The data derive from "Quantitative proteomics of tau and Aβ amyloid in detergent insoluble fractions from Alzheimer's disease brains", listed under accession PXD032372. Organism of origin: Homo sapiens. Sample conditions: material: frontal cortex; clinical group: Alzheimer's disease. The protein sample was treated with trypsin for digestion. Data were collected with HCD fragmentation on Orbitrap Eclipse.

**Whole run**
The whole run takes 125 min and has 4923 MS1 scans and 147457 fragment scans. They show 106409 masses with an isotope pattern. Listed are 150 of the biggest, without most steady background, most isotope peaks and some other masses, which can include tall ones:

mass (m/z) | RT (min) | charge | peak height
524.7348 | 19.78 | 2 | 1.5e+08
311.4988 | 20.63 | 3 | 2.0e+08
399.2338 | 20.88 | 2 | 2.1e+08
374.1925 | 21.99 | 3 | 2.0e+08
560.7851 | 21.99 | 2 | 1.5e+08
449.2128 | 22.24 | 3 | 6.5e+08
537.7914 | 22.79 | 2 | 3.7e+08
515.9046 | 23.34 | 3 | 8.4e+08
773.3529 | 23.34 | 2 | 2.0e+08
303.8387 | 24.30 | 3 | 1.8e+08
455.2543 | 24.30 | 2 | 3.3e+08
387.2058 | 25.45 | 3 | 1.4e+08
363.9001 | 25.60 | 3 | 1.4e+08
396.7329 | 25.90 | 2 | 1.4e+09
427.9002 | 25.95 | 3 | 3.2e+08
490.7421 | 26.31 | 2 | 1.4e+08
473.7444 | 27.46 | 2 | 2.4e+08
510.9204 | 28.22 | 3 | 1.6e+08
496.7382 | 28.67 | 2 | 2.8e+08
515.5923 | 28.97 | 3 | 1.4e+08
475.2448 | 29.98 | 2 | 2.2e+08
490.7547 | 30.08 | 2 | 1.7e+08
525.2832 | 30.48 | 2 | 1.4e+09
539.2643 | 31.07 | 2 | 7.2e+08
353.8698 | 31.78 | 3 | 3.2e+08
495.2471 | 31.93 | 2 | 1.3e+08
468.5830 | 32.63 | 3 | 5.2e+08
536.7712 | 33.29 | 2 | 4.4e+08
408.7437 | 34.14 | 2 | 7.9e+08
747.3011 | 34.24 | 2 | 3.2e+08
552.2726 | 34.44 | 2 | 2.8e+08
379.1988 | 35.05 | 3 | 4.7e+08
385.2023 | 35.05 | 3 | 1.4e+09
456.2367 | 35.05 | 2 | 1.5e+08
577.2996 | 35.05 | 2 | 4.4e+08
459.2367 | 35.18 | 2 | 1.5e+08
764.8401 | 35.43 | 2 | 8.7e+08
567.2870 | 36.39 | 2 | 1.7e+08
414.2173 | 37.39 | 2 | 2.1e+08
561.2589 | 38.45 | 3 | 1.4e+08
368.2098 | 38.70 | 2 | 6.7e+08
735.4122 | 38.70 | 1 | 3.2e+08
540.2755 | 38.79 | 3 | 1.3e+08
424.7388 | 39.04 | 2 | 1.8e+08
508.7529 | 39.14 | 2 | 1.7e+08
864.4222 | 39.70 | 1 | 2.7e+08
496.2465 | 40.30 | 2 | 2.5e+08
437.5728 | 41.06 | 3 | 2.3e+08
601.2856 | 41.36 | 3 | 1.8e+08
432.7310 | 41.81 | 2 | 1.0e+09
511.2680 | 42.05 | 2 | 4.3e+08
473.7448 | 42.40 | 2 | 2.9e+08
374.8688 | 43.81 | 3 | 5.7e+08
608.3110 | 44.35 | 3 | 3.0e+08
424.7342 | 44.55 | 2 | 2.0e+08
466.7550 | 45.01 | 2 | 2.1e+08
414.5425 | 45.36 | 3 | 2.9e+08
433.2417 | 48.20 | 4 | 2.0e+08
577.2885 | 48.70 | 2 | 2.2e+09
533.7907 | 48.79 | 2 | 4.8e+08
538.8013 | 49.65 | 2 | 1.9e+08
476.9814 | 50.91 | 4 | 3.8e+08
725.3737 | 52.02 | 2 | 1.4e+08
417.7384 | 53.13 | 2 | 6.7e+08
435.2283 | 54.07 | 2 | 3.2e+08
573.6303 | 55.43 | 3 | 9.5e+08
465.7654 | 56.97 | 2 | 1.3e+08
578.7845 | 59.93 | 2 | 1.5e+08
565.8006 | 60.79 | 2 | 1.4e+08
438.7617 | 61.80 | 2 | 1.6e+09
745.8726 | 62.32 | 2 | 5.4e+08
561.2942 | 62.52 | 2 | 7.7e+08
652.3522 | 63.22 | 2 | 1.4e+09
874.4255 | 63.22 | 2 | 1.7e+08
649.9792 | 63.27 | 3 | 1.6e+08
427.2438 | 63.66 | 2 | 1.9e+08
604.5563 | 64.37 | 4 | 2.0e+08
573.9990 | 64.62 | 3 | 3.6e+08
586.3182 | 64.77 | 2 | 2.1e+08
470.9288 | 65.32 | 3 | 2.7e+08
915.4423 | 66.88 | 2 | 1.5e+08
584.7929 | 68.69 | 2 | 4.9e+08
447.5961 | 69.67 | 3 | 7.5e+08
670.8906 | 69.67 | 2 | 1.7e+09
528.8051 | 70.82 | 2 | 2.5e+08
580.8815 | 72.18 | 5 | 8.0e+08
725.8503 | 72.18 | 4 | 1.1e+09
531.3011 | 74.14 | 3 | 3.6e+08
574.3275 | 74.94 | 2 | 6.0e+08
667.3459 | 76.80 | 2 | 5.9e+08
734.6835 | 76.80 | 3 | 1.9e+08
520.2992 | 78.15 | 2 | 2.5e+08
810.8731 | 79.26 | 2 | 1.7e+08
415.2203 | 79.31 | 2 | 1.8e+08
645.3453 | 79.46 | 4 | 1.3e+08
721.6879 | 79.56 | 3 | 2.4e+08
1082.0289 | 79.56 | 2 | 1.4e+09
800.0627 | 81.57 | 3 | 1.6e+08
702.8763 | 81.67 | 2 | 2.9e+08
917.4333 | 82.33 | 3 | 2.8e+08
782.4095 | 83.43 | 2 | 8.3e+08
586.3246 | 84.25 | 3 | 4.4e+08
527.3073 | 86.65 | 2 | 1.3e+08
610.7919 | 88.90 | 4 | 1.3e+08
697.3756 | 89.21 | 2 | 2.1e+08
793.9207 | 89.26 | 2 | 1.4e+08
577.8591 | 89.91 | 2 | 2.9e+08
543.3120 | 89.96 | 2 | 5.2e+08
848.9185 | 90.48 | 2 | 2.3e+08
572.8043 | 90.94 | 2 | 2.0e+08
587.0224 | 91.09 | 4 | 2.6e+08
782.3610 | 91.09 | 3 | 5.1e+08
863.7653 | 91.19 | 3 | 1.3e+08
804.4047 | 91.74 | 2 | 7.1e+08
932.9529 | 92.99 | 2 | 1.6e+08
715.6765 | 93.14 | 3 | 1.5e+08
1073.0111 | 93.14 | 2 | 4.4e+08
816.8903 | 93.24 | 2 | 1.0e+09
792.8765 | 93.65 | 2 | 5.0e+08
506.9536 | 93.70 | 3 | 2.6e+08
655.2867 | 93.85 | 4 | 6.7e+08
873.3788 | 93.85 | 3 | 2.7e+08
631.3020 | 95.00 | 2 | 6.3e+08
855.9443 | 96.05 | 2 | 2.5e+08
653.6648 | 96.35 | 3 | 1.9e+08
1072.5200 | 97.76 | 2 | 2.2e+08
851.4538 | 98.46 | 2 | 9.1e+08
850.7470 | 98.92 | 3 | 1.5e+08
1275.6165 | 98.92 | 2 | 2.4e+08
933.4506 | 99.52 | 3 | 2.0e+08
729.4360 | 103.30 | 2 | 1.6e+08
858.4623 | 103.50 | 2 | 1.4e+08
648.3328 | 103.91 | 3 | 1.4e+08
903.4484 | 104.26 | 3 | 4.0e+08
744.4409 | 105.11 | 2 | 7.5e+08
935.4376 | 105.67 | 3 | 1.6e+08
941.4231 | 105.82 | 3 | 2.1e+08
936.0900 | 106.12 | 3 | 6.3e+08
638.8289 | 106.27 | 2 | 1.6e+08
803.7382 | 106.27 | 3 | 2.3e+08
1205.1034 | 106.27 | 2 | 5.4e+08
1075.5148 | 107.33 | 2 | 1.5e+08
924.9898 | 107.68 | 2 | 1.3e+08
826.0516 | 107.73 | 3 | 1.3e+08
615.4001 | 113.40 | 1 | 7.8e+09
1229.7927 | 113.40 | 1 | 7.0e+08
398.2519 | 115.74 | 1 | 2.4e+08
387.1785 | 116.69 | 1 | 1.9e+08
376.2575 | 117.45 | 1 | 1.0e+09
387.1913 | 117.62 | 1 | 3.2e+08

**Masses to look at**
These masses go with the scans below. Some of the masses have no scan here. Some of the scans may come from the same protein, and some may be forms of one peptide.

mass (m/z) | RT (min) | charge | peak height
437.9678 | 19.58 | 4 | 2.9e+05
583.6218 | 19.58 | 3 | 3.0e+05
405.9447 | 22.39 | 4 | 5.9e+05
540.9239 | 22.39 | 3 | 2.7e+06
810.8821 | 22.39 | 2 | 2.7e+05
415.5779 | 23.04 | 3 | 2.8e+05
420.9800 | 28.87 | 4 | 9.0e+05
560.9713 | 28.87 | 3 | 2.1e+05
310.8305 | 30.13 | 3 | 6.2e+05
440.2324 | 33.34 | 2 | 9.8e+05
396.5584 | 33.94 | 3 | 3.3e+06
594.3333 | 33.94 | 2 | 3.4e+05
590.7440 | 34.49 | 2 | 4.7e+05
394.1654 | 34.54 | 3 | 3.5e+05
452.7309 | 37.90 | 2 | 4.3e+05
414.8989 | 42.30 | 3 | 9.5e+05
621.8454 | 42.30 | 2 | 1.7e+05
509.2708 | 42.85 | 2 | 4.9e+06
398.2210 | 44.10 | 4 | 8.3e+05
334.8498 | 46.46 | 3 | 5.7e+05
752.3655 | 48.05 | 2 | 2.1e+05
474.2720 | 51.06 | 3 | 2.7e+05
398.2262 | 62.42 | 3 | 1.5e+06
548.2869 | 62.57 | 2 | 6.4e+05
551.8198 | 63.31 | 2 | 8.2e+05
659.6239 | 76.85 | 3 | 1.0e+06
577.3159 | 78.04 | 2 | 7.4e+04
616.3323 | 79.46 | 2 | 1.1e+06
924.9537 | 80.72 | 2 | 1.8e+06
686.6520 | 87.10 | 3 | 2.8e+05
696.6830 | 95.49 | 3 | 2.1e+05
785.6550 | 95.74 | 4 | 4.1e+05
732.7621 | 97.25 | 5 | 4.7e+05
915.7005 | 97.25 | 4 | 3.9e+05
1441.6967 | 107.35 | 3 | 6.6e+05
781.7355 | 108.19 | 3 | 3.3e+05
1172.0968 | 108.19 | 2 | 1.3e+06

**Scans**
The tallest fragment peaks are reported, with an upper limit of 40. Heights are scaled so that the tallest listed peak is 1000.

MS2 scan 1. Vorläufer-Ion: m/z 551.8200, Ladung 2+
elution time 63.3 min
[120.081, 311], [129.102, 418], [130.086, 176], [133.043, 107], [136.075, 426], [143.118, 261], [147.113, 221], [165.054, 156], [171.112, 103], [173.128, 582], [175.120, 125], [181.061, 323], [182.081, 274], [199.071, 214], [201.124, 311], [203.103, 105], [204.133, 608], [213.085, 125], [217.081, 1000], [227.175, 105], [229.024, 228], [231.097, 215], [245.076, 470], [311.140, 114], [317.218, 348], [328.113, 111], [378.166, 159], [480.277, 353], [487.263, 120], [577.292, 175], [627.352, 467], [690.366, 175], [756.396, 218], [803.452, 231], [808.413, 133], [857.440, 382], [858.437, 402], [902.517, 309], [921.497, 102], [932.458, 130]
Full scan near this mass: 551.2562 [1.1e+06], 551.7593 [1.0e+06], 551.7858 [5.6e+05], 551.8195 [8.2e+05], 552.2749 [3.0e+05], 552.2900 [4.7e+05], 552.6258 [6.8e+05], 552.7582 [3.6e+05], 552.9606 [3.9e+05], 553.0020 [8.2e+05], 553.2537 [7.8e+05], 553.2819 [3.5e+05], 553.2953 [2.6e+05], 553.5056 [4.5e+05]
Assigned peaks: a2 = 173.128, y1-18 = 129.102, b2 = 201.124, y8 = 902.517, y7 = 803.452, y1 = 147.113, y1-17 = 130.086, y6 = 690.366
Candidate: TVVLLDSVEK
Estimated confidence: very strong
Apparently also in the isolation window: DETEFYLGK (2+, m/z 551.26): y2 = 204.133, b2 = 245.076, y3 = 317.218, y5 = 627.352, y6 = 756.396, y7 = 857.440

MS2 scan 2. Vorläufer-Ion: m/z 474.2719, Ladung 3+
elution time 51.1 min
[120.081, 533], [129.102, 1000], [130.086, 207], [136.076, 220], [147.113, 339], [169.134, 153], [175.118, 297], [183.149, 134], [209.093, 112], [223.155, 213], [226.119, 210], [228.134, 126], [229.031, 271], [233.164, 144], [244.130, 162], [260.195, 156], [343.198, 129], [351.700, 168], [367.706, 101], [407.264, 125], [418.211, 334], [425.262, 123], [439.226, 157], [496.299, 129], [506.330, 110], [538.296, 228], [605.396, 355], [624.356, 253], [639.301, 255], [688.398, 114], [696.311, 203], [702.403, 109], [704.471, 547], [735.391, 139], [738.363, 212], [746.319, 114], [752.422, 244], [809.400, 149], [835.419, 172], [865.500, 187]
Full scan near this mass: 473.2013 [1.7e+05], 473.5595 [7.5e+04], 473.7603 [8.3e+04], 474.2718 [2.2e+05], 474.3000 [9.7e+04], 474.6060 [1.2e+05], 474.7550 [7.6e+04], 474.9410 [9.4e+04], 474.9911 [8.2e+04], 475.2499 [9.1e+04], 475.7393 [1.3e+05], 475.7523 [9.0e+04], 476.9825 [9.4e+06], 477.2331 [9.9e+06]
Assigned peaks: y1 = 175.118, y5 = 624.356, y6 = 752.422, b5-18 = 538.296, y7 = 865.500, b4-18 = 439.226, y6-17 = 735.391, y4 = 496.299, y3 = 425.262
Candidate: QTVQVIQQALHR
Estimated confidence: very strong
Apparently also in the isolation window: DKVVVFLK (2+, m/z 474.30): y1 = 147.113, b2 = 244.130, y2 = 260.195, b3 = 343.198, y3 = 407.264, y4 = 506.330, b6 = 688.398, y6 = 704.471

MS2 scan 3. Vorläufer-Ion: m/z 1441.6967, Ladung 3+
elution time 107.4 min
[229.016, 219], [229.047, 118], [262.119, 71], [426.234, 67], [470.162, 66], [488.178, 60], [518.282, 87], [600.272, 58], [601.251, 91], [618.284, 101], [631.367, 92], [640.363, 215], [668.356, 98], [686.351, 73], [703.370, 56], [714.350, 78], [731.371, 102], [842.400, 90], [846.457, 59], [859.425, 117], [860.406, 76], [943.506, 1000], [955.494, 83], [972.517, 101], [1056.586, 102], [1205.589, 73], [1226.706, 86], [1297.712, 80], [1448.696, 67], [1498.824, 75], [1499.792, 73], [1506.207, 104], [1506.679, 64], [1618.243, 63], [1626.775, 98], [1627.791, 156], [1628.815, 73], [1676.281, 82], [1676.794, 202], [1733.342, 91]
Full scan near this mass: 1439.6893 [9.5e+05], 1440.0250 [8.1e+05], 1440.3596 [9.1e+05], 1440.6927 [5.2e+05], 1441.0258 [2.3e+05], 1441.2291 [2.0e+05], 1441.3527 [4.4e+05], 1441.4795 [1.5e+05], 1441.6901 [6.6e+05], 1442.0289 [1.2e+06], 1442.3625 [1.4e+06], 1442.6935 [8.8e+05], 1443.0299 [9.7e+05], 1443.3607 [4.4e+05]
Assigned peaks: y8 = 943.506, y12-18^2 = 640.363, y30^2 isotope = 1676.794, b8 = 859.425, y9 = 1056.586, b7 = 731.371, b6 = 618.284, b9 = 972.517, y29^2 = 1626.775, y5 = 631.367, b6-17 = 601.251, b8-17 = 842.400, y4 = 518.282, y11 = 1226.706, b9-17 = 955.494, y30^2 = 1676.281, y12 = 1297.712, b7-17 = 714.350, y15 = 1498.824, b2 = 262.119, int IPSQ = 426.234, y29-17^2 = 1618.243, b5-17 = 488.178, y7 = 846.457, b6-18 = 600.272
Candidate: FNAGDLLQIVNQDDANWWQAC[Carbamidomethyl]HVEGGSAGLIPSQLLEEK
Estimated confidence: strong

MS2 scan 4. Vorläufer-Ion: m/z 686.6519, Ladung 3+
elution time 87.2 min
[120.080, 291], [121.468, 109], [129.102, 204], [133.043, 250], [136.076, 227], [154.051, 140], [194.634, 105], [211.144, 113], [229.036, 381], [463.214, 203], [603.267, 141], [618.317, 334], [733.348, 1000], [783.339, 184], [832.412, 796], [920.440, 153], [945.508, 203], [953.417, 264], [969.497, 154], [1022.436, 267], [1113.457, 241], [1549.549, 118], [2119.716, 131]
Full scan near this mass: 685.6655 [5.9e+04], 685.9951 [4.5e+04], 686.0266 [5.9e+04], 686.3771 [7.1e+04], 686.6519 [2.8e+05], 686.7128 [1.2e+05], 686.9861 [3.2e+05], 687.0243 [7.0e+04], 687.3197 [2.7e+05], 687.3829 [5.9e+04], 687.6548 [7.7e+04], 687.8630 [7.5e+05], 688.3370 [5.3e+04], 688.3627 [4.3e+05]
Assigned peaks: y6 = 733.348, y7 = 832.412, y5 = 618.317, immonium F = 120.080, b8 = 953.417, immonium C(cam) = 133.043, b9 = 1113.457, immonium Y = 136.076, y8 = 945.508
Candidate: GYGHYFDLC[Carbamidomethyl]LVN[Deamidated]SNLER
Estimated confidence: strong

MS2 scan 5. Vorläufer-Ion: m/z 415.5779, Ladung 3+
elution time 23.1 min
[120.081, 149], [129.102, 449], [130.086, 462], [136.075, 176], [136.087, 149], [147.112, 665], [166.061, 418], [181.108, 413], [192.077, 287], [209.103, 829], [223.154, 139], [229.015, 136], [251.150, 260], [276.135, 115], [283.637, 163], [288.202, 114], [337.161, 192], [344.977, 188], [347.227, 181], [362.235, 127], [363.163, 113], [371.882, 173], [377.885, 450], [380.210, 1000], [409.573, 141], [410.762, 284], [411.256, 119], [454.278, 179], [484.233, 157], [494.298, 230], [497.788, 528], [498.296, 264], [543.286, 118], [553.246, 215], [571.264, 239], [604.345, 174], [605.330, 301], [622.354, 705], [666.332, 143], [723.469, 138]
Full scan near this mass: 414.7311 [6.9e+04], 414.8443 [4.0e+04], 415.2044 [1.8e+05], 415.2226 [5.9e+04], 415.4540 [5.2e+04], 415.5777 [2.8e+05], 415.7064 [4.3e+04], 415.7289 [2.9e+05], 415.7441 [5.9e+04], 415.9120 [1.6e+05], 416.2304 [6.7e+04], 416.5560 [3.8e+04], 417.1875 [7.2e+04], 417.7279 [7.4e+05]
Assigned peaks: y9^2 = 497.788, y10^3 = 377.885, y7^2 = 410.762, b2 = 251.150, y8^2 = 454.278, precursor-18^3 = 409.573, a2 = 223.154, y6 = 723.469, y6^2 = 362.235
Candidate: LHSSPPVVRPR
Estimated confidence: weak
Alternative assignments: KKTQEEVAALK [very weak]
More than one peptide fits the precursor and some of the fragments.
Apparently also in the isolation window: AHQFSIK (2+, m/z 415.73): y1 = 147.112, b2 = 209.103, b3 = 337.161, y3 = 347.227, b4 = 484.233, y4 = 494.298, b5 = 571.264, y5 = 622.354

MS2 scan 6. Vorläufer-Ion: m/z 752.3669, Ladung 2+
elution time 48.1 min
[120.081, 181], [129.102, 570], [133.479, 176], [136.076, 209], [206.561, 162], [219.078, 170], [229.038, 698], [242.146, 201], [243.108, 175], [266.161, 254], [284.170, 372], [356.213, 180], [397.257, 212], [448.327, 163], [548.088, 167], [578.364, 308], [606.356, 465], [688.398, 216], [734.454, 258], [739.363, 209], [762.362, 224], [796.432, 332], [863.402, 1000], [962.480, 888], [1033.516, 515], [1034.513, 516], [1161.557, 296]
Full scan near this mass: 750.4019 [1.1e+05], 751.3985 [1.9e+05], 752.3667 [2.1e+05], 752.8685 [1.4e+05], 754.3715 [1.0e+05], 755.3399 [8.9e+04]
Assigned peaks: y7 = 863.402, y8 = 962.480, y9 isotope = 1034.513, y9 = 1033.516, y6 = 762.362
Candidate: LDNQAVTEEELSR
Estimated confidence: strong

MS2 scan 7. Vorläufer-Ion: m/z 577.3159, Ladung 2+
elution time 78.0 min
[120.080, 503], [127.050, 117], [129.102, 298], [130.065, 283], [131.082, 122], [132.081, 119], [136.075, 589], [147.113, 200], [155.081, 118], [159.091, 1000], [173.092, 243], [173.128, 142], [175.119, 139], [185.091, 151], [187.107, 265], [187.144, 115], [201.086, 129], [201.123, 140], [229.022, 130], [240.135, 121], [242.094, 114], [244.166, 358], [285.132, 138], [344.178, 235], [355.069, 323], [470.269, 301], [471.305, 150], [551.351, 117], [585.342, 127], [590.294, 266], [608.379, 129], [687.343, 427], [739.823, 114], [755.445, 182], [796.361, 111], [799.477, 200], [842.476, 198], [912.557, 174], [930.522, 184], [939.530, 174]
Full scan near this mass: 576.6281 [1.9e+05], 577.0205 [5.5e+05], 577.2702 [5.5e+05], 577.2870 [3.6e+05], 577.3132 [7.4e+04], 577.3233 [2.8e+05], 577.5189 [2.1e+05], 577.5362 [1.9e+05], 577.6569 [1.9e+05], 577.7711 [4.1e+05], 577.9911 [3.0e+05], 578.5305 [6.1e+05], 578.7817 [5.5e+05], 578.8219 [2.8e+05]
Assigned peaks: immonium F = 120.080, y2 = 244.166, y9^2 = 470.269, y1-18 = 129.102, a2 = 187.107, y1 = 147.113, y8 = 842.476, y7 = 755.445, y9 = 939.530, y6 = 608.379, y5 = 551.351
Candidate: DVPSFGPPIPK
Estimated confidence: very strong

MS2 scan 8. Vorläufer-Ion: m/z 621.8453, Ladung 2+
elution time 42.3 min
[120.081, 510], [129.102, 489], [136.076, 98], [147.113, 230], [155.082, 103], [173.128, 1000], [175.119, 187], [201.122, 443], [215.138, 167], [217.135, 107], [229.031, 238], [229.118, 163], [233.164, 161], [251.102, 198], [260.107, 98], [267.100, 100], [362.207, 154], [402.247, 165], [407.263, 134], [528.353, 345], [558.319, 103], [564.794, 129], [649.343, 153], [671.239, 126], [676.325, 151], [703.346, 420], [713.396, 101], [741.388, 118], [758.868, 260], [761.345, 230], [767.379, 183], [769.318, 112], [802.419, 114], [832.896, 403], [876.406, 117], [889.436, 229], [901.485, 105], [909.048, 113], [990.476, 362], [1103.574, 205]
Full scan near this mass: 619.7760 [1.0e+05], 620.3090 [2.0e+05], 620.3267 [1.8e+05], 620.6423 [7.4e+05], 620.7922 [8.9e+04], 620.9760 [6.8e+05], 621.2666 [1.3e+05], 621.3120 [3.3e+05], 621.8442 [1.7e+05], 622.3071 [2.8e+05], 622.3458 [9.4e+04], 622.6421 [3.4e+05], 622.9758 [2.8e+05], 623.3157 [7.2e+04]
Assigned peaks: immonium F = 120.081, y1-18 = 129.102, a2 = 201.122, y1 = 147.113, b2 = 229.118, y6 = 802.419, y7 = 901.485
Candidate: DLIVHFQDKK
Estimated confidence: strong

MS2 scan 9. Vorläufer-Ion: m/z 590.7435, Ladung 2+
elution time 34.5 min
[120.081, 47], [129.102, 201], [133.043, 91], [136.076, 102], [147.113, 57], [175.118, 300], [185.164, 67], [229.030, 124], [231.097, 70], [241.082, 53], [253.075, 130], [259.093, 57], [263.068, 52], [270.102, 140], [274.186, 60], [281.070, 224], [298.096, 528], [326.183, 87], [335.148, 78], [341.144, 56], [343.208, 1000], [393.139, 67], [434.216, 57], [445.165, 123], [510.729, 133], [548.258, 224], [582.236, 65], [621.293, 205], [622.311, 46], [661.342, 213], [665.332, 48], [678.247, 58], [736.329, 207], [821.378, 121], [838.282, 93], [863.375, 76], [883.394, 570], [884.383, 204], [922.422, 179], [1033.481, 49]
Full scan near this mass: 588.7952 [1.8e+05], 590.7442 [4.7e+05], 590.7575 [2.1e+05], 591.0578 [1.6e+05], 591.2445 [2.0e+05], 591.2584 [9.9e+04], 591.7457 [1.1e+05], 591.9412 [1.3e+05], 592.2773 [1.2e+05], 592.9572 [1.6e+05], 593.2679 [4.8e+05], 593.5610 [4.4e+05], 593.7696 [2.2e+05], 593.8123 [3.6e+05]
Assigned peaks: y3 = 343.208, y7 = 883.394, b2 = 298.096, y1 = 175.118, y6 = 736.329, y5 = 621.293, a2 = 270.102, y8^2 = 510.729, b3 = 445.165, immonium Y = 136.076, b6 = 838.282, a1 = 133.043, y3-17 = 326.183, precursor-17^2 = 582.236, immonium F = 120.081
Candidate: C[Carbamidomethyl]HFDYDPAR
Estimated confidence: very strong

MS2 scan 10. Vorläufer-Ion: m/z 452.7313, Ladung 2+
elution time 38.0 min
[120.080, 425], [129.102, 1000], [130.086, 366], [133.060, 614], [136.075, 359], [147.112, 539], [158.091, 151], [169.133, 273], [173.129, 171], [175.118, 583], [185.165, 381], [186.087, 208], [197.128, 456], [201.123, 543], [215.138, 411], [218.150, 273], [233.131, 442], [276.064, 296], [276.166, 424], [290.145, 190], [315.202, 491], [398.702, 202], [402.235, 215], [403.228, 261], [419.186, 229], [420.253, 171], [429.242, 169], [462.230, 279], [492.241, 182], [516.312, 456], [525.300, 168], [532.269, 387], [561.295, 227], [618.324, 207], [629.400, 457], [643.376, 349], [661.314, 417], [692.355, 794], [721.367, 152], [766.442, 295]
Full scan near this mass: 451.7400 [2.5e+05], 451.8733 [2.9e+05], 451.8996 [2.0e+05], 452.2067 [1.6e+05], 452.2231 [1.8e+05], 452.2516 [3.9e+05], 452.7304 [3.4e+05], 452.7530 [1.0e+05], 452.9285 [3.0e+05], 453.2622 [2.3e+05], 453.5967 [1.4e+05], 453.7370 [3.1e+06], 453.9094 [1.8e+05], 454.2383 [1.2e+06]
Assigned peaks: y1-18 = 129.102, y2-17 = 201.123, y1 = 147.112, y6^2 = 315.202, y6 = 629.400, y5 = 516.312, y1-17 = 130.086, b2 = 276.064, y2 = 218.150, y4 = 403.228
Candidate: DC[Carbamidomethyl]LINAAK
Estimated confidence: strong

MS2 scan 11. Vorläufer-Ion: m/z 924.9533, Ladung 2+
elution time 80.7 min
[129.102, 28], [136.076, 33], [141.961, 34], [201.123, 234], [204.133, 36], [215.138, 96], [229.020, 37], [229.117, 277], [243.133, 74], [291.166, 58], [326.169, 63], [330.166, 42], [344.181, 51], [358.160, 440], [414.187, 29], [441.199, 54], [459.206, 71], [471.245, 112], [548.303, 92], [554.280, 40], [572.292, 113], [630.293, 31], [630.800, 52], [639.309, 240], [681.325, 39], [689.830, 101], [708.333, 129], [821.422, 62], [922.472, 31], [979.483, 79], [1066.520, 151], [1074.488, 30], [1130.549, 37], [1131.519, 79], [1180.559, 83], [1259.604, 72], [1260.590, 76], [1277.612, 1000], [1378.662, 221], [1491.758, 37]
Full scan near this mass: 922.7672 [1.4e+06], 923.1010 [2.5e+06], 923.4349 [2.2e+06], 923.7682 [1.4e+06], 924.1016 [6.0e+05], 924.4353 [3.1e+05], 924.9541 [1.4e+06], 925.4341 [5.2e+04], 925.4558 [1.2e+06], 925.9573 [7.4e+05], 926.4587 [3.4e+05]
Assigned peaks: y13 = 1277.612, b3 = 358.160, b2 = 229.117, y13^2 = 639.309, a2 = 201.123, y14 = 1378.662, y11 = 1066.520, y7 = 708.333, b5 = 572.292, b4 = 471.245, y14^2 = 689.830, int LT = 215.138, y6 = 548.303, y12 = 1180.559, y10 = 979.483, y13-17 = 1260.590, int LE = 243.133, y13-18 = 1259.604, int ELT-18 = 326.169, y8 = 821.422, y3 = 291.166, y13-17^2 = 630.800, int ELT = 344.181, a3 = 330.166, b5-18 = 554.280, y14-17^2 = 681.325, y15 = 1491.758, y2 = 204.133, y9 = 922.472, y1-18 = 129.102
Candidate: DLELTPNSGTLC[Carbamidomethyl]GSLSGK
Estimated confidence: very strong

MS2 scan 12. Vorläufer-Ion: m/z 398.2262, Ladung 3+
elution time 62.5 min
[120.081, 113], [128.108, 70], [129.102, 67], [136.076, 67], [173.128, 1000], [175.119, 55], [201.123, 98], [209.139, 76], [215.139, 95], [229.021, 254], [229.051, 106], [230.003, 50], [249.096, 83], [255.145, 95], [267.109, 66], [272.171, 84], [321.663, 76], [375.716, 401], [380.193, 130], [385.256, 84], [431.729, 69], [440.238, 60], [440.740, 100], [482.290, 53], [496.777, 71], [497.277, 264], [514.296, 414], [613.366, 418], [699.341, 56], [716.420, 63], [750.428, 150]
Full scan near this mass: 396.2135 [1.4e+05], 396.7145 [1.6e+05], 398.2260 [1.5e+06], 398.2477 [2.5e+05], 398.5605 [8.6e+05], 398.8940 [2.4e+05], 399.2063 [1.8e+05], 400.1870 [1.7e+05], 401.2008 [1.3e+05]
Assigned peaks: a2 = 173.128, y5 = 613.366, y4 = 514.296, y6^2 = 375.716, y4-17 = 497.277, y6 = 750.428, int LEH = 380.193, b2 = 201.123, y2-17 = 255.145, y3 = 385.256, y2 = 272.171, int EH-18 = 249.096, y8^2 = 496.777, y7-17^2 = 431.729, int EH = 267.109, y7^2 = 440.238, y1 = 175.119
Candidate: SLLEHVELPR
Estimated confidence: very strong

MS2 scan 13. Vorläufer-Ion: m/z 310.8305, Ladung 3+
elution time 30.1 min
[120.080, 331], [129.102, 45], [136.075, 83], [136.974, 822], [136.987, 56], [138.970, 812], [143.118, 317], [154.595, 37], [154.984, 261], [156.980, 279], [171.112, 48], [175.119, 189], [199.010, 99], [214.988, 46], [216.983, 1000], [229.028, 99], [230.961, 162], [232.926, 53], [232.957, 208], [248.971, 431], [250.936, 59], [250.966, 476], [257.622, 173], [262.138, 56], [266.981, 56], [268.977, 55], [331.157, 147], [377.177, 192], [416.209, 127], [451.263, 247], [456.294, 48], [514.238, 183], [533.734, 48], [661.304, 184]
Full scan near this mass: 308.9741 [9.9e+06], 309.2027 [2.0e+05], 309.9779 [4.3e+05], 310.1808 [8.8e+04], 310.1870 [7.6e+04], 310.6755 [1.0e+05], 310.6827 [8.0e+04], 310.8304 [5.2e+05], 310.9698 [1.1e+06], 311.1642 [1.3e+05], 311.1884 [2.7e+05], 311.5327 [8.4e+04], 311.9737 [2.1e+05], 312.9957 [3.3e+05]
Assigned peaks: immonium F = 120.080, y3 = 377.177, y1 = 175.119, y5 = 661.304, y4 = 514.238, y4^2 = 257.622, y5^2 = 331.157, y7^2 = 416.209, a2 = 129.102
Candidate: VGLFHSDR
Estimated confidence: very strong

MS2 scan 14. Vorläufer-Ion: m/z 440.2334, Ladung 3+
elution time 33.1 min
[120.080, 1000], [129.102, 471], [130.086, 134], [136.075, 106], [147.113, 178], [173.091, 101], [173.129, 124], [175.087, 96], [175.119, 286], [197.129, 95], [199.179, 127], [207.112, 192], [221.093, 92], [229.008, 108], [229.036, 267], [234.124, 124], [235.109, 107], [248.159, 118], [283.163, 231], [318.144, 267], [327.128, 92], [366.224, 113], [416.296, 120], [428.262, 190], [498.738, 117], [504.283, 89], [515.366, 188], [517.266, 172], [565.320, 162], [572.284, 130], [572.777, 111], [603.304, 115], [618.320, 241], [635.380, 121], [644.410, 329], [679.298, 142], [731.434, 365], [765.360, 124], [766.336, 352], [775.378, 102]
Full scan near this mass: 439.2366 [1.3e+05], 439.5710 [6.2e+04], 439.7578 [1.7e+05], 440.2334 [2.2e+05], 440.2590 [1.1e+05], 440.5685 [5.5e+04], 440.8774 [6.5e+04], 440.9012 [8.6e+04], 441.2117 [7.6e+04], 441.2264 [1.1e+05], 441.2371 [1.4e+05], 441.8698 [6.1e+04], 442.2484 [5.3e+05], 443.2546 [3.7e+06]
Assigned peaks: -
Candidate: unassigned

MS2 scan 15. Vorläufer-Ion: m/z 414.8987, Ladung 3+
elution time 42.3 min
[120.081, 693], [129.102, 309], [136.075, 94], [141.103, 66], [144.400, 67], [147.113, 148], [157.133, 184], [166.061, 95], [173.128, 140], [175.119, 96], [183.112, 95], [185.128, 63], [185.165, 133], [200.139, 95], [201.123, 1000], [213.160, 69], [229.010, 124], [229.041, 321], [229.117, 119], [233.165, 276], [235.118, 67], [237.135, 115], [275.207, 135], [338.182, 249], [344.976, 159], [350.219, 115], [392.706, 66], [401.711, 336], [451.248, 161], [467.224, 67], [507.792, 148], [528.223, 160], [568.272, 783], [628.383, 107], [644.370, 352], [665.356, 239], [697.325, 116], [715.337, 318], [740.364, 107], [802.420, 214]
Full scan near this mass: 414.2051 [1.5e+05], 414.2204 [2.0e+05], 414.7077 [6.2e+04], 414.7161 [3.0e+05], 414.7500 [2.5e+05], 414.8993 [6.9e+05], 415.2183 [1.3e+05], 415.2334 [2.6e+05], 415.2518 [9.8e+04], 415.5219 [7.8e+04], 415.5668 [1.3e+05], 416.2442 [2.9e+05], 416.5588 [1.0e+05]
The same neutral mass as scan 8, in a different charge state and at about the same time. Recurring here: that scan's b2, y1 and y6.
Assigned peaks: a2 = 201.123, immonium F = 120.081, y6^2 = 401.711, y1-18 = 129.102, y5 = 665.356, y6 = 802.420, y7^2 = 451.248, int HFQD = 528.223, y1 = 147.113, y8^2 = 507.792, y2 = 275.207, b2 = 229.117, int IVH = 350.219, y6-18^2 = 392.706
Candidate: DLIVHFQDKK
Estimated confidence: very strong

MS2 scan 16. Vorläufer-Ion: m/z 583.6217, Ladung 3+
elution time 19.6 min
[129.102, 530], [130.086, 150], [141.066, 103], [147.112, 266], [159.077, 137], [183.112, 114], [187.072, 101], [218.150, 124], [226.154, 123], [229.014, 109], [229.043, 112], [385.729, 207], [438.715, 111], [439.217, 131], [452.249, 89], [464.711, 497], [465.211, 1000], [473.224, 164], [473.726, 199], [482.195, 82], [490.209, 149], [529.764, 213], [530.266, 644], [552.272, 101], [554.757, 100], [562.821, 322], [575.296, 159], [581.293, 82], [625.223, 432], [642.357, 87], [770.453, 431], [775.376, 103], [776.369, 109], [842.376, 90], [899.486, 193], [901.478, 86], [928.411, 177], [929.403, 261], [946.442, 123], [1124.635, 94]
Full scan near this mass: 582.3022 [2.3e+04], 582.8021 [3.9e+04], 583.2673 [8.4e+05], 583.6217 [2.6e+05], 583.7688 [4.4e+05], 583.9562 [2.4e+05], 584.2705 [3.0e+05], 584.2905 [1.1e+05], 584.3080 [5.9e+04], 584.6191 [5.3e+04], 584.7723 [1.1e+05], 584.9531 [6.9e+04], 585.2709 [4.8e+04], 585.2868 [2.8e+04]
Assigned peaks: y1-18 = 129.102, b6 = 625.223, y6 = 770.453, y9^2 = 562.821, y1 = 147.112, y6^2 = 385.729, y7 = 899.486, y1-17 = 130.086, b9^2 = 490.209, a2 = 159.077, b2 = 187.072, y9 = 1124.635, int PKEP = 452.249, int PKEPE = 581.293
Candidate: GEEGHDPKEPEQLRK
Estimated confidence: strong

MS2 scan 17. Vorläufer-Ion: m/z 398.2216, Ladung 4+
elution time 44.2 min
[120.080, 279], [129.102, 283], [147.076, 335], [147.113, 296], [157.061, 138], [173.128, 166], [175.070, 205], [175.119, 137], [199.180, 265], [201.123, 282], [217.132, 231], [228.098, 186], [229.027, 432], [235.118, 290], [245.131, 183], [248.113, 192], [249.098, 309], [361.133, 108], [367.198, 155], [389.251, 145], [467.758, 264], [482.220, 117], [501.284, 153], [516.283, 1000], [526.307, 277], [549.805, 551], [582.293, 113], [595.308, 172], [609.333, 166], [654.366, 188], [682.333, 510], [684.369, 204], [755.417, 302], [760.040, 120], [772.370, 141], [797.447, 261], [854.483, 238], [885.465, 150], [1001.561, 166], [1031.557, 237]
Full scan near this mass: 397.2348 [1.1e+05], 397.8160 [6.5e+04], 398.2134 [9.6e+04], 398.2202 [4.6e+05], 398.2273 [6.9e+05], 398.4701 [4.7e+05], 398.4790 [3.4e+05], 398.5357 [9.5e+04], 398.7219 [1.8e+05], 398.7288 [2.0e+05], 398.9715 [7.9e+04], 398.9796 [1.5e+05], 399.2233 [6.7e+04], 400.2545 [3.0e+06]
Assigned peaks: y9^2 = 516.283, y1 = 147.113, y1-18 = 129.102, b2 = 201.123, y8^2 = 467.758, y7 = 797.447, y9 = 1031.557, y6 = 684.369, a2 = 173.128
Candidate: LSSSAIPHLHSEALK
Estimated confidence: strong

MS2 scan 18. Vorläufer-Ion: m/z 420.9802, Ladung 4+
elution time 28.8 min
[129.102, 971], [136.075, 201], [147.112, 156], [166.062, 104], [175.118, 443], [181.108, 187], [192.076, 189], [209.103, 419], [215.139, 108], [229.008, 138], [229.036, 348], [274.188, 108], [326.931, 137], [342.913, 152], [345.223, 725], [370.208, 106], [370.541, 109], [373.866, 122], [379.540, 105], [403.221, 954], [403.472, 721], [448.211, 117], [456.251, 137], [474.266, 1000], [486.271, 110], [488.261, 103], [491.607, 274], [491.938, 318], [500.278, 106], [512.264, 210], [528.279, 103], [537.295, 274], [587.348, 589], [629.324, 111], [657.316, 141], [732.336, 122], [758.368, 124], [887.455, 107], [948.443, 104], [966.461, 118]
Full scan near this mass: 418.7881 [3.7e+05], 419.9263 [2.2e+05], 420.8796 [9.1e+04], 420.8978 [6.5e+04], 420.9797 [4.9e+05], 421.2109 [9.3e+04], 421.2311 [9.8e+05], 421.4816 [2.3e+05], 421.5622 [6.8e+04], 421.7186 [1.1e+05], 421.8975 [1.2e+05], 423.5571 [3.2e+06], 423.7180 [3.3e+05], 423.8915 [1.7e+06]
Assigned peaks: y4 = 474.266, b10^3 = 403.221, y3 = 345.223, y5 = 587.348, y1 = 175.118, b2 = 209.103, y12^3 isotope = 491.938, y13^3 = 537.295, y12^3 = 491.607, a2 = 181.108, y4-18 = 456.251, b8 = 966.461, y2 = 274.188, b8-18 = 948.443, int ERLE = 528.279
Candidate: AHERLEETKLEAVR
Estimated confidence: very strong

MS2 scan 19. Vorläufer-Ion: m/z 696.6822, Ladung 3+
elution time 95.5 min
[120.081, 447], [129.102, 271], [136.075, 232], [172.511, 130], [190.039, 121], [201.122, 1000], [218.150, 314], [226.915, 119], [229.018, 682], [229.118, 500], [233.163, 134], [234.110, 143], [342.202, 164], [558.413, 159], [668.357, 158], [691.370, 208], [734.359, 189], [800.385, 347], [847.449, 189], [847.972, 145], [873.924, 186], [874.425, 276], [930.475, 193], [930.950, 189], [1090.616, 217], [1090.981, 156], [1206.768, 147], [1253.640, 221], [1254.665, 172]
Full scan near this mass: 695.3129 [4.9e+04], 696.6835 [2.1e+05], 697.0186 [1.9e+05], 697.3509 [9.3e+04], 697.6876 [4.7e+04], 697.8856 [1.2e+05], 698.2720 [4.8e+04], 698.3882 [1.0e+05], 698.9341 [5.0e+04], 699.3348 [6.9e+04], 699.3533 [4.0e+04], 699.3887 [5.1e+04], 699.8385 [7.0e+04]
Assigned peaks: a2 = 201.122, b2 = 229.118, immonium F = 120.081, y14^2 = 800.385, y2 = 218.150, y15^2 isotope = 874.425, y1-18 = 129.102, immonium Y = 136.075, y11 = 1253.640, y16^2 = 930.475, y8 = 847.449, y7 = 734.359, y15^2 = 873.924, b3 = 342.202
Candidate: DLLFSQMYDKLSENSVAK
Estimated confidence: strong

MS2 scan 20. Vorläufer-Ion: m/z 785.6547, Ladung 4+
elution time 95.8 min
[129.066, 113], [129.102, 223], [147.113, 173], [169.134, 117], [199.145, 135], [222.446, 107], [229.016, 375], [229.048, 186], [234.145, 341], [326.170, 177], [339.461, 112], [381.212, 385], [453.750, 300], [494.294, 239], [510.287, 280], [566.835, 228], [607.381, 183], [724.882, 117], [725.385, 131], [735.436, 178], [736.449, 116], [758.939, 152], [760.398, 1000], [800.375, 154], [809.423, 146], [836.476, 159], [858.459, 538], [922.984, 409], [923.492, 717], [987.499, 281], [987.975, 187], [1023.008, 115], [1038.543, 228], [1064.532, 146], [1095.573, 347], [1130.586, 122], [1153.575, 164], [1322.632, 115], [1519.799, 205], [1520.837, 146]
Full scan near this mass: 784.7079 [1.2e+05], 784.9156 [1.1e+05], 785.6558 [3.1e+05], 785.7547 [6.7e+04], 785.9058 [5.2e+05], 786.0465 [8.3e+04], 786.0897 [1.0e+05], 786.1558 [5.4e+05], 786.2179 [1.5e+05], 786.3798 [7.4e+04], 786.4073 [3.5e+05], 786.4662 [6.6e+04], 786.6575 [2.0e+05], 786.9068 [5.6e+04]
Assigned peaks: b13^2 = 760.398, b16^2 isotope = 923.492, b15^2 = 858.459, b16^2 = 922.984, y3 = 381.212, y10 = 1095.573, y2 = 234.145, y8-17^2 = 453.750, b17^2 = 987.499, y4 = 494.294, y9 = 1038.543, y1-18 = 129.102, b13 = 1519.799, y5 = 607.381, y6 = 735.436, int PVE = 326.170, y1 = 147.113, y7 = 836.476, b7 = 800.375, y19^2 = 1064.532, b2 = 199.145, b12^2 isotope = 725.385, b12^2 = 724.882, b18^2 = 1023.008, int AG = 129.066
Candidate: VVEKDNDVLLHWAPVEEAGDSTQILFSK
Estimated confidence: very strong

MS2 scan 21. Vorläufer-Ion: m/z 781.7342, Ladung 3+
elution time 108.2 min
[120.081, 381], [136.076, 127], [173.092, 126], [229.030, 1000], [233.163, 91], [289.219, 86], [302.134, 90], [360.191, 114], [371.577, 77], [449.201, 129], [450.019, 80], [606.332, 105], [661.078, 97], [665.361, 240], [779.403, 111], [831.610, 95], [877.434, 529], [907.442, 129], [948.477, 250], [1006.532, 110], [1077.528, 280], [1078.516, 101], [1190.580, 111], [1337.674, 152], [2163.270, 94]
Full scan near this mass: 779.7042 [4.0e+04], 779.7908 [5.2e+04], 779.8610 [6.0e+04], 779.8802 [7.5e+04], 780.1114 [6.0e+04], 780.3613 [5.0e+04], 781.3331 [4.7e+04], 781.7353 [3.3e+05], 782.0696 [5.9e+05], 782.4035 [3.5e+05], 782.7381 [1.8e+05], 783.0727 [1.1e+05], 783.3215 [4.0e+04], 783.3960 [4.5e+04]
Assigned peaks: y7 = 877.434, immonium F = 120.081, y9 = 1077.528, y8 = 948.477, y5 = 665.361, y11 = 1337.674, b4 = 449.201, immonium Y = 136.076, b2 = 173.092, int VPY = 360.191, b9 = 1006.532, int PYVVF = 606.332, b3 = 302.134
Candidate: TAEFVPYVVFIEAPDFETLR
Estimated confidence: strong

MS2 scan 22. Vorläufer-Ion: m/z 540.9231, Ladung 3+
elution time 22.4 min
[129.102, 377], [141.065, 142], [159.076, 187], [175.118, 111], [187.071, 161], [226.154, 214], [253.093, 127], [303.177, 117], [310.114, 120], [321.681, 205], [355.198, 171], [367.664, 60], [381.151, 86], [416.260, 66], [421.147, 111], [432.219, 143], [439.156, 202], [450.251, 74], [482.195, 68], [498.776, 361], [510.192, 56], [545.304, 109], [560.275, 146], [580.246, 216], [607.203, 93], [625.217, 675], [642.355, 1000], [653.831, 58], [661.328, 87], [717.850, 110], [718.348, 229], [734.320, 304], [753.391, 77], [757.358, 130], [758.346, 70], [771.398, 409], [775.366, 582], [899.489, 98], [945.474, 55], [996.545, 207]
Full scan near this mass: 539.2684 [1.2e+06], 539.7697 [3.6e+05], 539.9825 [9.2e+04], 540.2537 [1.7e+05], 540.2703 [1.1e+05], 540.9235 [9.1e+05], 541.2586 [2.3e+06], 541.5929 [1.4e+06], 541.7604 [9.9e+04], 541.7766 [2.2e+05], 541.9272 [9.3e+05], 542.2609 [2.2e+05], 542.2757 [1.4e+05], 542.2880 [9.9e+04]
Compared with scan 16, this peptide measures about 128.10 Da lighter. Shared peaks include scan 16's b2 and b6. Shifted by that mass, divided by the ion's charge: that scan's y6 to 642.355 (y5 here), y6^2 to 321.681 (y5^2 here), y7 to 771.398 (y6 here), y9 to 996.545 (y8 here), y9^2 to 498.776 (y8^2 here).
Assigned peaks: y5 = 642.355, b6 = 625.217, y6 = 771.398, y8^2 = 498.776, int PK = 226.154, y8 = 996.545, y5^2 = 321.681, int EGHD = 439.156, a2 = 159.076, int PKE = 355.198, b2 = 187.071, int HD = 253.093, int GHD = 310.114, y1 = 175.118, y12^2 = 717.850, y4 = 545.304, y7 = 899.489, b6-18 = 607.203, y6-18 = 753.391, y7^2 = 450.251, a5 = 482.195, y3 = 416.260, b5 = 510.192
Candidate: GEEGHDPKEPEQLR
Estimated confidence: very strong

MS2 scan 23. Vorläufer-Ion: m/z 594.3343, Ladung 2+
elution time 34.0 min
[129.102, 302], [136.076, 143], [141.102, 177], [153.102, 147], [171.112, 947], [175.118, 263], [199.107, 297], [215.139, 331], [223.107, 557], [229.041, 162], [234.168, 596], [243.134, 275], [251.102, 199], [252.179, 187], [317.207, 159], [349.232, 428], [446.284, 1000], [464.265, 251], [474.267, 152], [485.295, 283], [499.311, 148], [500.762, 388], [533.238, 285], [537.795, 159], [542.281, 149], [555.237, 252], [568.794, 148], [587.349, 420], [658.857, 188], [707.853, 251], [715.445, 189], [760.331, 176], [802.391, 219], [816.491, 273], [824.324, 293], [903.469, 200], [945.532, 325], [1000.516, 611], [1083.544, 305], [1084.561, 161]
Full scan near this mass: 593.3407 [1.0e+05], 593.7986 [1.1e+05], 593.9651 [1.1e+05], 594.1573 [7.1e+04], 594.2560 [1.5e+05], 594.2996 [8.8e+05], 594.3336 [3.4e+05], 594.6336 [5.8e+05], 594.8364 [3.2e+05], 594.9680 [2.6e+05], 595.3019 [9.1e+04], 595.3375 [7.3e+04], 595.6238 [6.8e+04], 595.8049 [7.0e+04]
Relative to scan 18, the neutral mass is about 493.24 Da lighter. The peaks in common include that scan's y1, y4 and y5.
Assigned peaks: y5 = 587.349, a2 = 215.139, y8 = 945.532, b2 = 243.134, y7 = 816.491, y1 = 175.118, y8-18^2 = 464.265, y6 = 715.445, y9^2 = 537.795, y4 = 474.267
Candidate: LEETKLEAVR
Estimated confidence: very strong

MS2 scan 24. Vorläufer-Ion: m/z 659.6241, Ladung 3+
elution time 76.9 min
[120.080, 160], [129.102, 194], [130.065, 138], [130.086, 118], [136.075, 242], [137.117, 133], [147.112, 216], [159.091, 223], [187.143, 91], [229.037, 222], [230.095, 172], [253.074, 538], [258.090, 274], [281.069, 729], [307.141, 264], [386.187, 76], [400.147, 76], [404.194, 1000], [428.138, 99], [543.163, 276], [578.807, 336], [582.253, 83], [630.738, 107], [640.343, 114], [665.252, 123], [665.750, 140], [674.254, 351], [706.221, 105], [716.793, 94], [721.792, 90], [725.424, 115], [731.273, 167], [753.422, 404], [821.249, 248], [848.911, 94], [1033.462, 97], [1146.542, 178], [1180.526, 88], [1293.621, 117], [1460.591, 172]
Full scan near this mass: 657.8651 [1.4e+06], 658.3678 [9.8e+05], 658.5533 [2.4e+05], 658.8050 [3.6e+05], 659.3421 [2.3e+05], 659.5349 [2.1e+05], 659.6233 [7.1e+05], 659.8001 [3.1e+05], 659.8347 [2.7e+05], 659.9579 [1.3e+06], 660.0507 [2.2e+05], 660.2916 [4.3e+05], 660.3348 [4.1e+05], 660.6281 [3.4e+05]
Assigned peaks: y3 = 404.194, b2 = 281.069, a2 = 253.074, b11^2 = 674.254, y10^2 = 578.807, b4 = 543.163, int PC[Carbamidomethyl] = 258.090, y2 = 307.141, b6 = 821.249, immonium Y = 136.075, y1 = 147.112, y1-18 = 129.102, int PC[Carbamidomethyl]-28 = 230.095, b12 = 1460.591, immonium F = 120.080, b11-18^2 isotope = 665.750, b11-18^2 = 665.252, y1-17 = 130.086, int PARDSL = 640.343, b10^2 = 630.738, b5 = 706.221, b3 = 428.138, b12-18^2 = 721.792, y3-18 = 386.187, a3 = 400.147
Candidate: C[Pyro-carbamidomethyl]HFDYDPARDSLIPC[Carbamidomethyl]K
Estimated confidence: moderate

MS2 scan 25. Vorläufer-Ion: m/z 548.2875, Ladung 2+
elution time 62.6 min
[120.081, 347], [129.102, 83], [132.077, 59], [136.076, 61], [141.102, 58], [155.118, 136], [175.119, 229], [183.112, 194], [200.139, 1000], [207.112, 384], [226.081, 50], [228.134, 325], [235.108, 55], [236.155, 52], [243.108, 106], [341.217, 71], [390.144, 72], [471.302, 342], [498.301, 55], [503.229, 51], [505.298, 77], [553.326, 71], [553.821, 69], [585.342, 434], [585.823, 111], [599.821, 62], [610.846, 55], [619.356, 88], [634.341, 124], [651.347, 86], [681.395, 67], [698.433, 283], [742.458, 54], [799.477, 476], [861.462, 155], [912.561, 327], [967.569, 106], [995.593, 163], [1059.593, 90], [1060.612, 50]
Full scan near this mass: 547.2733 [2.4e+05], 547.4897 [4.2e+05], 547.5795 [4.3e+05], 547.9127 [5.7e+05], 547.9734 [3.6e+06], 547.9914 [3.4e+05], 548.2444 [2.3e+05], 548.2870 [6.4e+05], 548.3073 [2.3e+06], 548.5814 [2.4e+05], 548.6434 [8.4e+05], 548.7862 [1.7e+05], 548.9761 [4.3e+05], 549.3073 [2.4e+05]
Assigned peaks: a2 = 207.112, immonium F = 120.081, y8 = 861.462, y6 = 634.341, y1-18 = 129.102, y5 = 505.298, b2 = 235.108
Candidate: SFNLEASLSK
Estimated confidence: strong

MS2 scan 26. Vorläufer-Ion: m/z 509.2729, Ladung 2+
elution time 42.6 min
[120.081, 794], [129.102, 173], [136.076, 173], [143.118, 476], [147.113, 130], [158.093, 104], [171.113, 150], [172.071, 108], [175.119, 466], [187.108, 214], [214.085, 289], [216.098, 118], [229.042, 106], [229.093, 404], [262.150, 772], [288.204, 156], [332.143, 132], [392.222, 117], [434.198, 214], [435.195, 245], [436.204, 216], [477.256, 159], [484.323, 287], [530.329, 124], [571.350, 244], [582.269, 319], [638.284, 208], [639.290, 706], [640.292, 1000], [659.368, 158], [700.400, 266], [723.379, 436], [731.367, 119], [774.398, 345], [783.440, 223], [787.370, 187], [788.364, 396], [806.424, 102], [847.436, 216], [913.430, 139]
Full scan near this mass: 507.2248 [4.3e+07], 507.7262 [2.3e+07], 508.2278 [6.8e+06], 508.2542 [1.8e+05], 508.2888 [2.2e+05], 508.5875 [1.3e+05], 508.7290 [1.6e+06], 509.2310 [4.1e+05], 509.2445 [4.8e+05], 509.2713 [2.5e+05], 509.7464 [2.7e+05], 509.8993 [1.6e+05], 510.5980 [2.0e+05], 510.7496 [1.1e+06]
Assigned peaks: a2 = 143.118, y1 = 175.119, y4 = 484.323, y6 = 700.400, y5 = 571.350, y7-64 = 783.440, y7 = 847.436, b2 = 171.113, y1-17 = 158.093
Candidate: GIM[Oxidation]ESPIVR
Estimated confidence: very strong

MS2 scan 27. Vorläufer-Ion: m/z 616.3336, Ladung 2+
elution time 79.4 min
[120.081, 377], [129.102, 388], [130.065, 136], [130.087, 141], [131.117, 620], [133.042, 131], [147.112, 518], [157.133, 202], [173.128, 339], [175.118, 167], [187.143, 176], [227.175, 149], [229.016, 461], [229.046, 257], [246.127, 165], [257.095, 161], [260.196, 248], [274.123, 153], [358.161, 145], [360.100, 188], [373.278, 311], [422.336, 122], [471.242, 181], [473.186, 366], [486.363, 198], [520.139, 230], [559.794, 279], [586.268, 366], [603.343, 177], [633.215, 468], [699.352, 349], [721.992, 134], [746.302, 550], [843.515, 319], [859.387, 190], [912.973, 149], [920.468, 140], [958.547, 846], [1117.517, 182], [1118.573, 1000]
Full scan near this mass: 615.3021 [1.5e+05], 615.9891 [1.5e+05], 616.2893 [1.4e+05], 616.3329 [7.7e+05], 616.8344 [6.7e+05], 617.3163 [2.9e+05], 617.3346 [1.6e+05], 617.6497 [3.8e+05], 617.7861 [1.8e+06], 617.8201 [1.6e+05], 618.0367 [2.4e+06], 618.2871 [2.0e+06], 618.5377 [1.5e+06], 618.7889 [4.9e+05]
Assigned peaks: y9 = 1118.573, y8 = 958.547, b6 = 746.302, y1 = 147.112, b5 = 633.215, y1-18 = 129.102, int DDEL = 473.186, y7 = 843.515, y3 = 373.278, y9^2 = 559.794, y2 = 260.196, y4 = 486.363, b7 = 859.387, int DDE = 360.100, int DELI = 471.242, a2 = 246.127, b2 = 274.123, int LI = 227.175, int DEL = 358.161, y1-17 = 130.087, immonium C(cam) = 133.042
Candidate: IC[Carbamidomethyl]DDELILIK
Estimated confidence: very strong

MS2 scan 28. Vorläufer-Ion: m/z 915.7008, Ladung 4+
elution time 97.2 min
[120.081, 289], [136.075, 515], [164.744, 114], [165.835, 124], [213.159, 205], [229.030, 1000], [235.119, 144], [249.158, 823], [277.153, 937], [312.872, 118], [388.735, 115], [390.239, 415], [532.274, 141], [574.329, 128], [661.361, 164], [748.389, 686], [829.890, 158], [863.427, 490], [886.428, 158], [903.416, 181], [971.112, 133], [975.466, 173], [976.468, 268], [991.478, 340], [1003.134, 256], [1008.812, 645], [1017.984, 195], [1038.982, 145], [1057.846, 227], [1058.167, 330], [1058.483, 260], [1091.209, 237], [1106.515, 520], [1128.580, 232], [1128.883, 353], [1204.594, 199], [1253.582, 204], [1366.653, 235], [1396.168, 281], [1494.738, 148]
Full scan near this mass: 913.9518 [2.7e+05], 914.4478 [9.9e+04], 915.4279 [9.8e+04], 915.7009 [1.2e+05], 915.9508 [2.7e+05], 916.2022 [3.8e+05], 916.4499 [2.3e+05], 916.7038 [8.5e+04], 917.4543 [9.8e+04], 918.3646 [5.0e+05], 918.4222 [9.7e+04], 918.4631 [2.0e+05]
Assigned peaks: b2 = 277.153, a2 = 249.158, y7 = 748.389, y27^3 = 1008.812, y10 = 1106.515, immonium Y = 136.075, y8 = 863.427, b3 = 390.239, y9 = 991.478, immonium F = 120.081, y26^3 = 976.468, y12 = 1366.653, y28^3 = 1057.846, int LV = 213.159, y11 = 1253.582, b18-18^2 = 1017.984, y6 = 661.361, y13 = 1494.738, int PH = 235.119, y5 = 574.329
Candidate: LYLVFPHDSSALSNSFHHLQLFDQDSSNVVSR
Estimated confidence: strong

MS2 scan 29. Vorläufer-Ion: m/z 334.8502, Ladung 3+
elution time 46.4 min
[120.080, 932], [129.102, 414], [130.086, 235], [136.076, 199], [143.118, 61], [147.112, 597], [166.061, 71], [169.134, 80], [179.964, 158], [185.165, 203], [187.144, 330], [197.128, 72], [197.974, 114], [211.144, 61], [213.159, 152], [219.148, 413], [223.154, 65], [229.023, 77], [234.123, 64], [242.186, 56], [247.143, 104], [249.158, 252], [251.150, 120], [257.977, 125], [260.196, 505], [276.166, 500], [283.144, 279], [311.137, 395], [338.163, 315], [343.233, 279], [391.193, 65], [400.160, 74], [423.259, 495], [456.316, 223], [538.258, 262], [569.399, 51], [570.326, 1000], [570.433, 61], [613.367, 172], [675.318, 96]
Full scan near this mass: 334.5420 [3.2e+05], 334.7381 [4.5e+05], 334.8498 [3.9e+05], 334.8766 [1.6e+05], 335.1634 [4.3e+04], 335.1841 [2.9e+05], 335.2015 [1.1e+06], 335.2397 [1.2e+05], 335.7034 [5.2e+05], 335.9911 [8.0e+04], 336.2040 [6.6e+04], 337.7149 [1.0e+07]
Assigned peaks: immonium F = 120.080, y2 = 276.166, a2 = 187.144, y5^2 = 338.163, y4 = 538.258, y5 = 675.318, int HFD = 400.160, b2-18 = 197.128, y3 = 391.193
Candidate: TLLHFDTR
Estimated confidence: very strong

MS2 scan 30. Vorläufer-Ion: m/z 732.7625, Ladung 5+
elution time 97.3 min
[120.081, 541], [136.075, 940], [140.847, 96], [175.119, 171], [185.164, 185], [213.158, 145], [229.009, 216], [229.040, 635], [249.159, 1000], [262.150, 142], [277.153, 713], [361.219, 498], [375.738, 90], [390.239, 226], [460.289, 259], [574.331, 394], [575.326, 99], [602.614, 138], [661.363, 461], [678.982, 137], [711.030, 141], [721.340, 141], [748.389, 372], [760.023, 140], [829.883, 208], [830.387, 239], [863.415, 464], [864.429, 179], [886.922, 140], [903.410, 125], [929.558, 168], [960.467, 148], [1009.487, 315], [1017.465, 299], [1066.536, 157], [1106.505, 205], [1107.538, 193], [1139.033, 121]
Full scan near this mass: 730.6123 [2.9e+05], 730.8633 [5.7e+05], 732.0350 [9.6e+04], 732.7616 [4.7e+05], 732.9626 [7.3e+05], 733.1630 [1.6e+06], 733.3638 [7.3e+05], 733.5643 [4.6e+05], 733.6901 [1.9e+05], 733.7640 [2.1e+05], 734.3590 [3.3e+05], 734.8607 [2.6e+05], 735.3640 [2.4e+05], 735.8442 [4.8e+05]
The same neutral mass as scan 28, at another charge and at about the same time. Shared peaks include scan 28's b2, b3, y5, y6, y7, y8 and y10.
Assigned peaks: a2 = 249.159, immonium Y = 136.075, b2 = 277.153, immonium F = 120.081, y3 = 361.219, y8 = 863.415, y6 = 661.363, y5 = 574.331, y7 = 748.389, y4 = 460.289, b3 = 390.239, y10 = 1106.505, int LV-28 = 185.164, y15-17^2 = 864.429, y1 = 175.119, int LV = 213.158, y2 = 262.150
Candidate: LYLVFPHDSSALSNSFHHLQLFDQDSSNVVSR
Estimated confidence: strong

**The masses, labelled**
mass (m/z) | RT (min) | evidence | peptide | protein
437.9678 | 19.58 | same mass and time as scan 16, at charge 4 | GEEGHDPKEPEQLRK | HNRNPA3
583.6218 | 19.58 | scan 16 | GEEGHDPKEPEQLRK | HNRNPA3
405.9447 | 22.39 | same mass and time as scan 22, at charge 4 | GEEGHDPKEPEQLR | HNRNPA3
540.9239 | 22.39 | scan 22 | GEEGHDPKEPEQLR | HNRNPA3
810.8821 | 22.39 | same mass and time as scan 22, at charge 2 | GEEGHDPKEPEQLR | HNRNPA3
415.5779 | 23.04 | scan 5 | LHSSPPVVRPR (only a guess) | -
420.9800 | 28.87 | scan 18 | AHERLEETKLEAVR | MPP2
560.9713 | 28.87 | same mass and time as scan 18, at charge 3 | AHERLEETKLEAVR | MPP2
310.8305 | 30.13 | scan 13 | VGLFHSDR | PHC2
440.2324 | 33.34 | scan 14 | unknown | -
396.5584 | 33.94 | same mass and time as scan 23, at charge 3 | LEETKLEAVR | MPP2
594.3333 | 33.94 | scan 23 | LEETKLEAVR | MPP2
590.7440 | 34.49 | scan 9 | C[Carbamidomethyl]HFDYDPAR | MPP2
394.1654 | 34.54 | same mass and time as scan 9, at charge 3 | C[Carbamidomethyl]HFDYDPAR | MPP2
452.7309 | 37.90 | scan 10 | DC[Carbamidomethyl]LINAAK | TCP1
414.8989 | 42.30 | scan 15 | DLIVHFQDKK | VPS8
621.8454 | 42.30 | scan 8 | DLIVHFQDKK | VPS8
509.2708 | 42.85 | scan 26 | GIM[Oxidation]ESPIVR | MPP2
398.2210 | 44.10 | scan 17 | LSSSAIPHLHSEALK | VPS8
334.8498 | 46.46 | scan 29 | TLLHFDTR | VPS8
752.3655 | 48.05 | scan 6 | LDNQAVTEEELSR | CFAP410
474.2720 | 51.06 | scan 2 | QTVQVIQQALHR | PHC2
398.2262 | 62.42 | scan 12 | SLLEHVELPR | DMTN
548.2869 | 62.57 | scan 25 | SFNLEASLSK | VPS8
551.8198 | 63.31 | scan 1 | TVVLLDSVEK | VPS8
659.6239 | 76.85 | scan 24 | C[Pyro-carbamidomethyl]HFDYDPARDSLIPC[Carbamidomethyl]K (uncertain) | MPP2, if the peptide is right
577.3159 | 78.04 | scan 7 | DVPSFGPPIPK | SIPA1L1
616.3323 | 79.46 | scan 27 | IC[Carbamidomethyl]DDELILIK | TCP1
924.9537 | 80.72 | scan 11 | DLELTPNSGTLC[Carbamidomethyl]GSLSGK | MPP2
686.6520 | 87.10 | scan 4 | GYGHYFDLC[Carbamidomethyl]LVN[Deamidated]SNLER | MPP2
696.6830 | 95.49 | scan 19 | DLLFSQMYDKLSENSVAK | VPS8
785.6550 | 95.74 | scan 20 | VVEKDNDVLLHWAPVEEAGDSTQILFSK | TBC1D17
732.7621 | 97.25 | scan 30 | LYLVFPHDSSALSNSFHHLQLFDQDSSNVVSR | TBC1D17
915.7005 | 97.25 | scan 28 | LYLVFPHDSSALSNSFHHLQLFDQDSSNVVSR | TBC1D17
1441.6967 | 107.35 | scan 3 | FNAGDLLQIVNQDDANWWQAC[Carbamidomethyl]HVEGGSAGLIPSQLLEEK | MPP2
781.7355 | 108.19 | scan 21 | TAEFVPYVVFIEAPDFETLR | MPP2
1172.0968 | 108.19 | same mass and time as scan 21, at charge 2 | TAEFVPYVVFIEAPDFETLR | MPP2

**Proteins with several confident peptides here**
- Scans 1, 8, 15, 17, 19, 25 and 29: 6 peptides of Vacuolar protein sorting-associated protein 8 homolog (VPS8, Q8N3P4). These scans cover residues 26-35, 414-423, 595-612, 638-647, 779-786 and 1156-1170 of its 1428 residues.
- Scans 2 and 13: 2 peptides of Polyhomeotic-like protein 2 (PHC2, Q8IXK0). These scans cover residues 55-66 and 677-684 of its 858 residues.
- Scans 3, 4, 9, 11, 18, 21, 23 and 26: 8 peptides of MAGUK p55 subfamily member 2 (MPP2, Q14168). These scans cover residues 38-46, 75-88, 256-264, 277-315, 323-340, 482-501 and 535-551 of its 576 residues. Scan 24 may belong here too.
- Scans 10 and 27: 2 peptides of T-complex protein 1 subunit alpha (TCP1, P17987). These scans cover residues 146-153 and 356-365 of its 556 residues.
- Scans 16 and 22: 2 peptides of Heterogeneous nuclear ribonucleoprotein A3 (HNRNPA3, P51991). These scans cover residues 22-36 of its 378 residues.
- Scans 20, 28 and 30: 2 peptides of TBC1 domain family member 17 (TBC1D17, Q9HA65). These scans cover residues 37-64 and 183-214 of its 648 residues.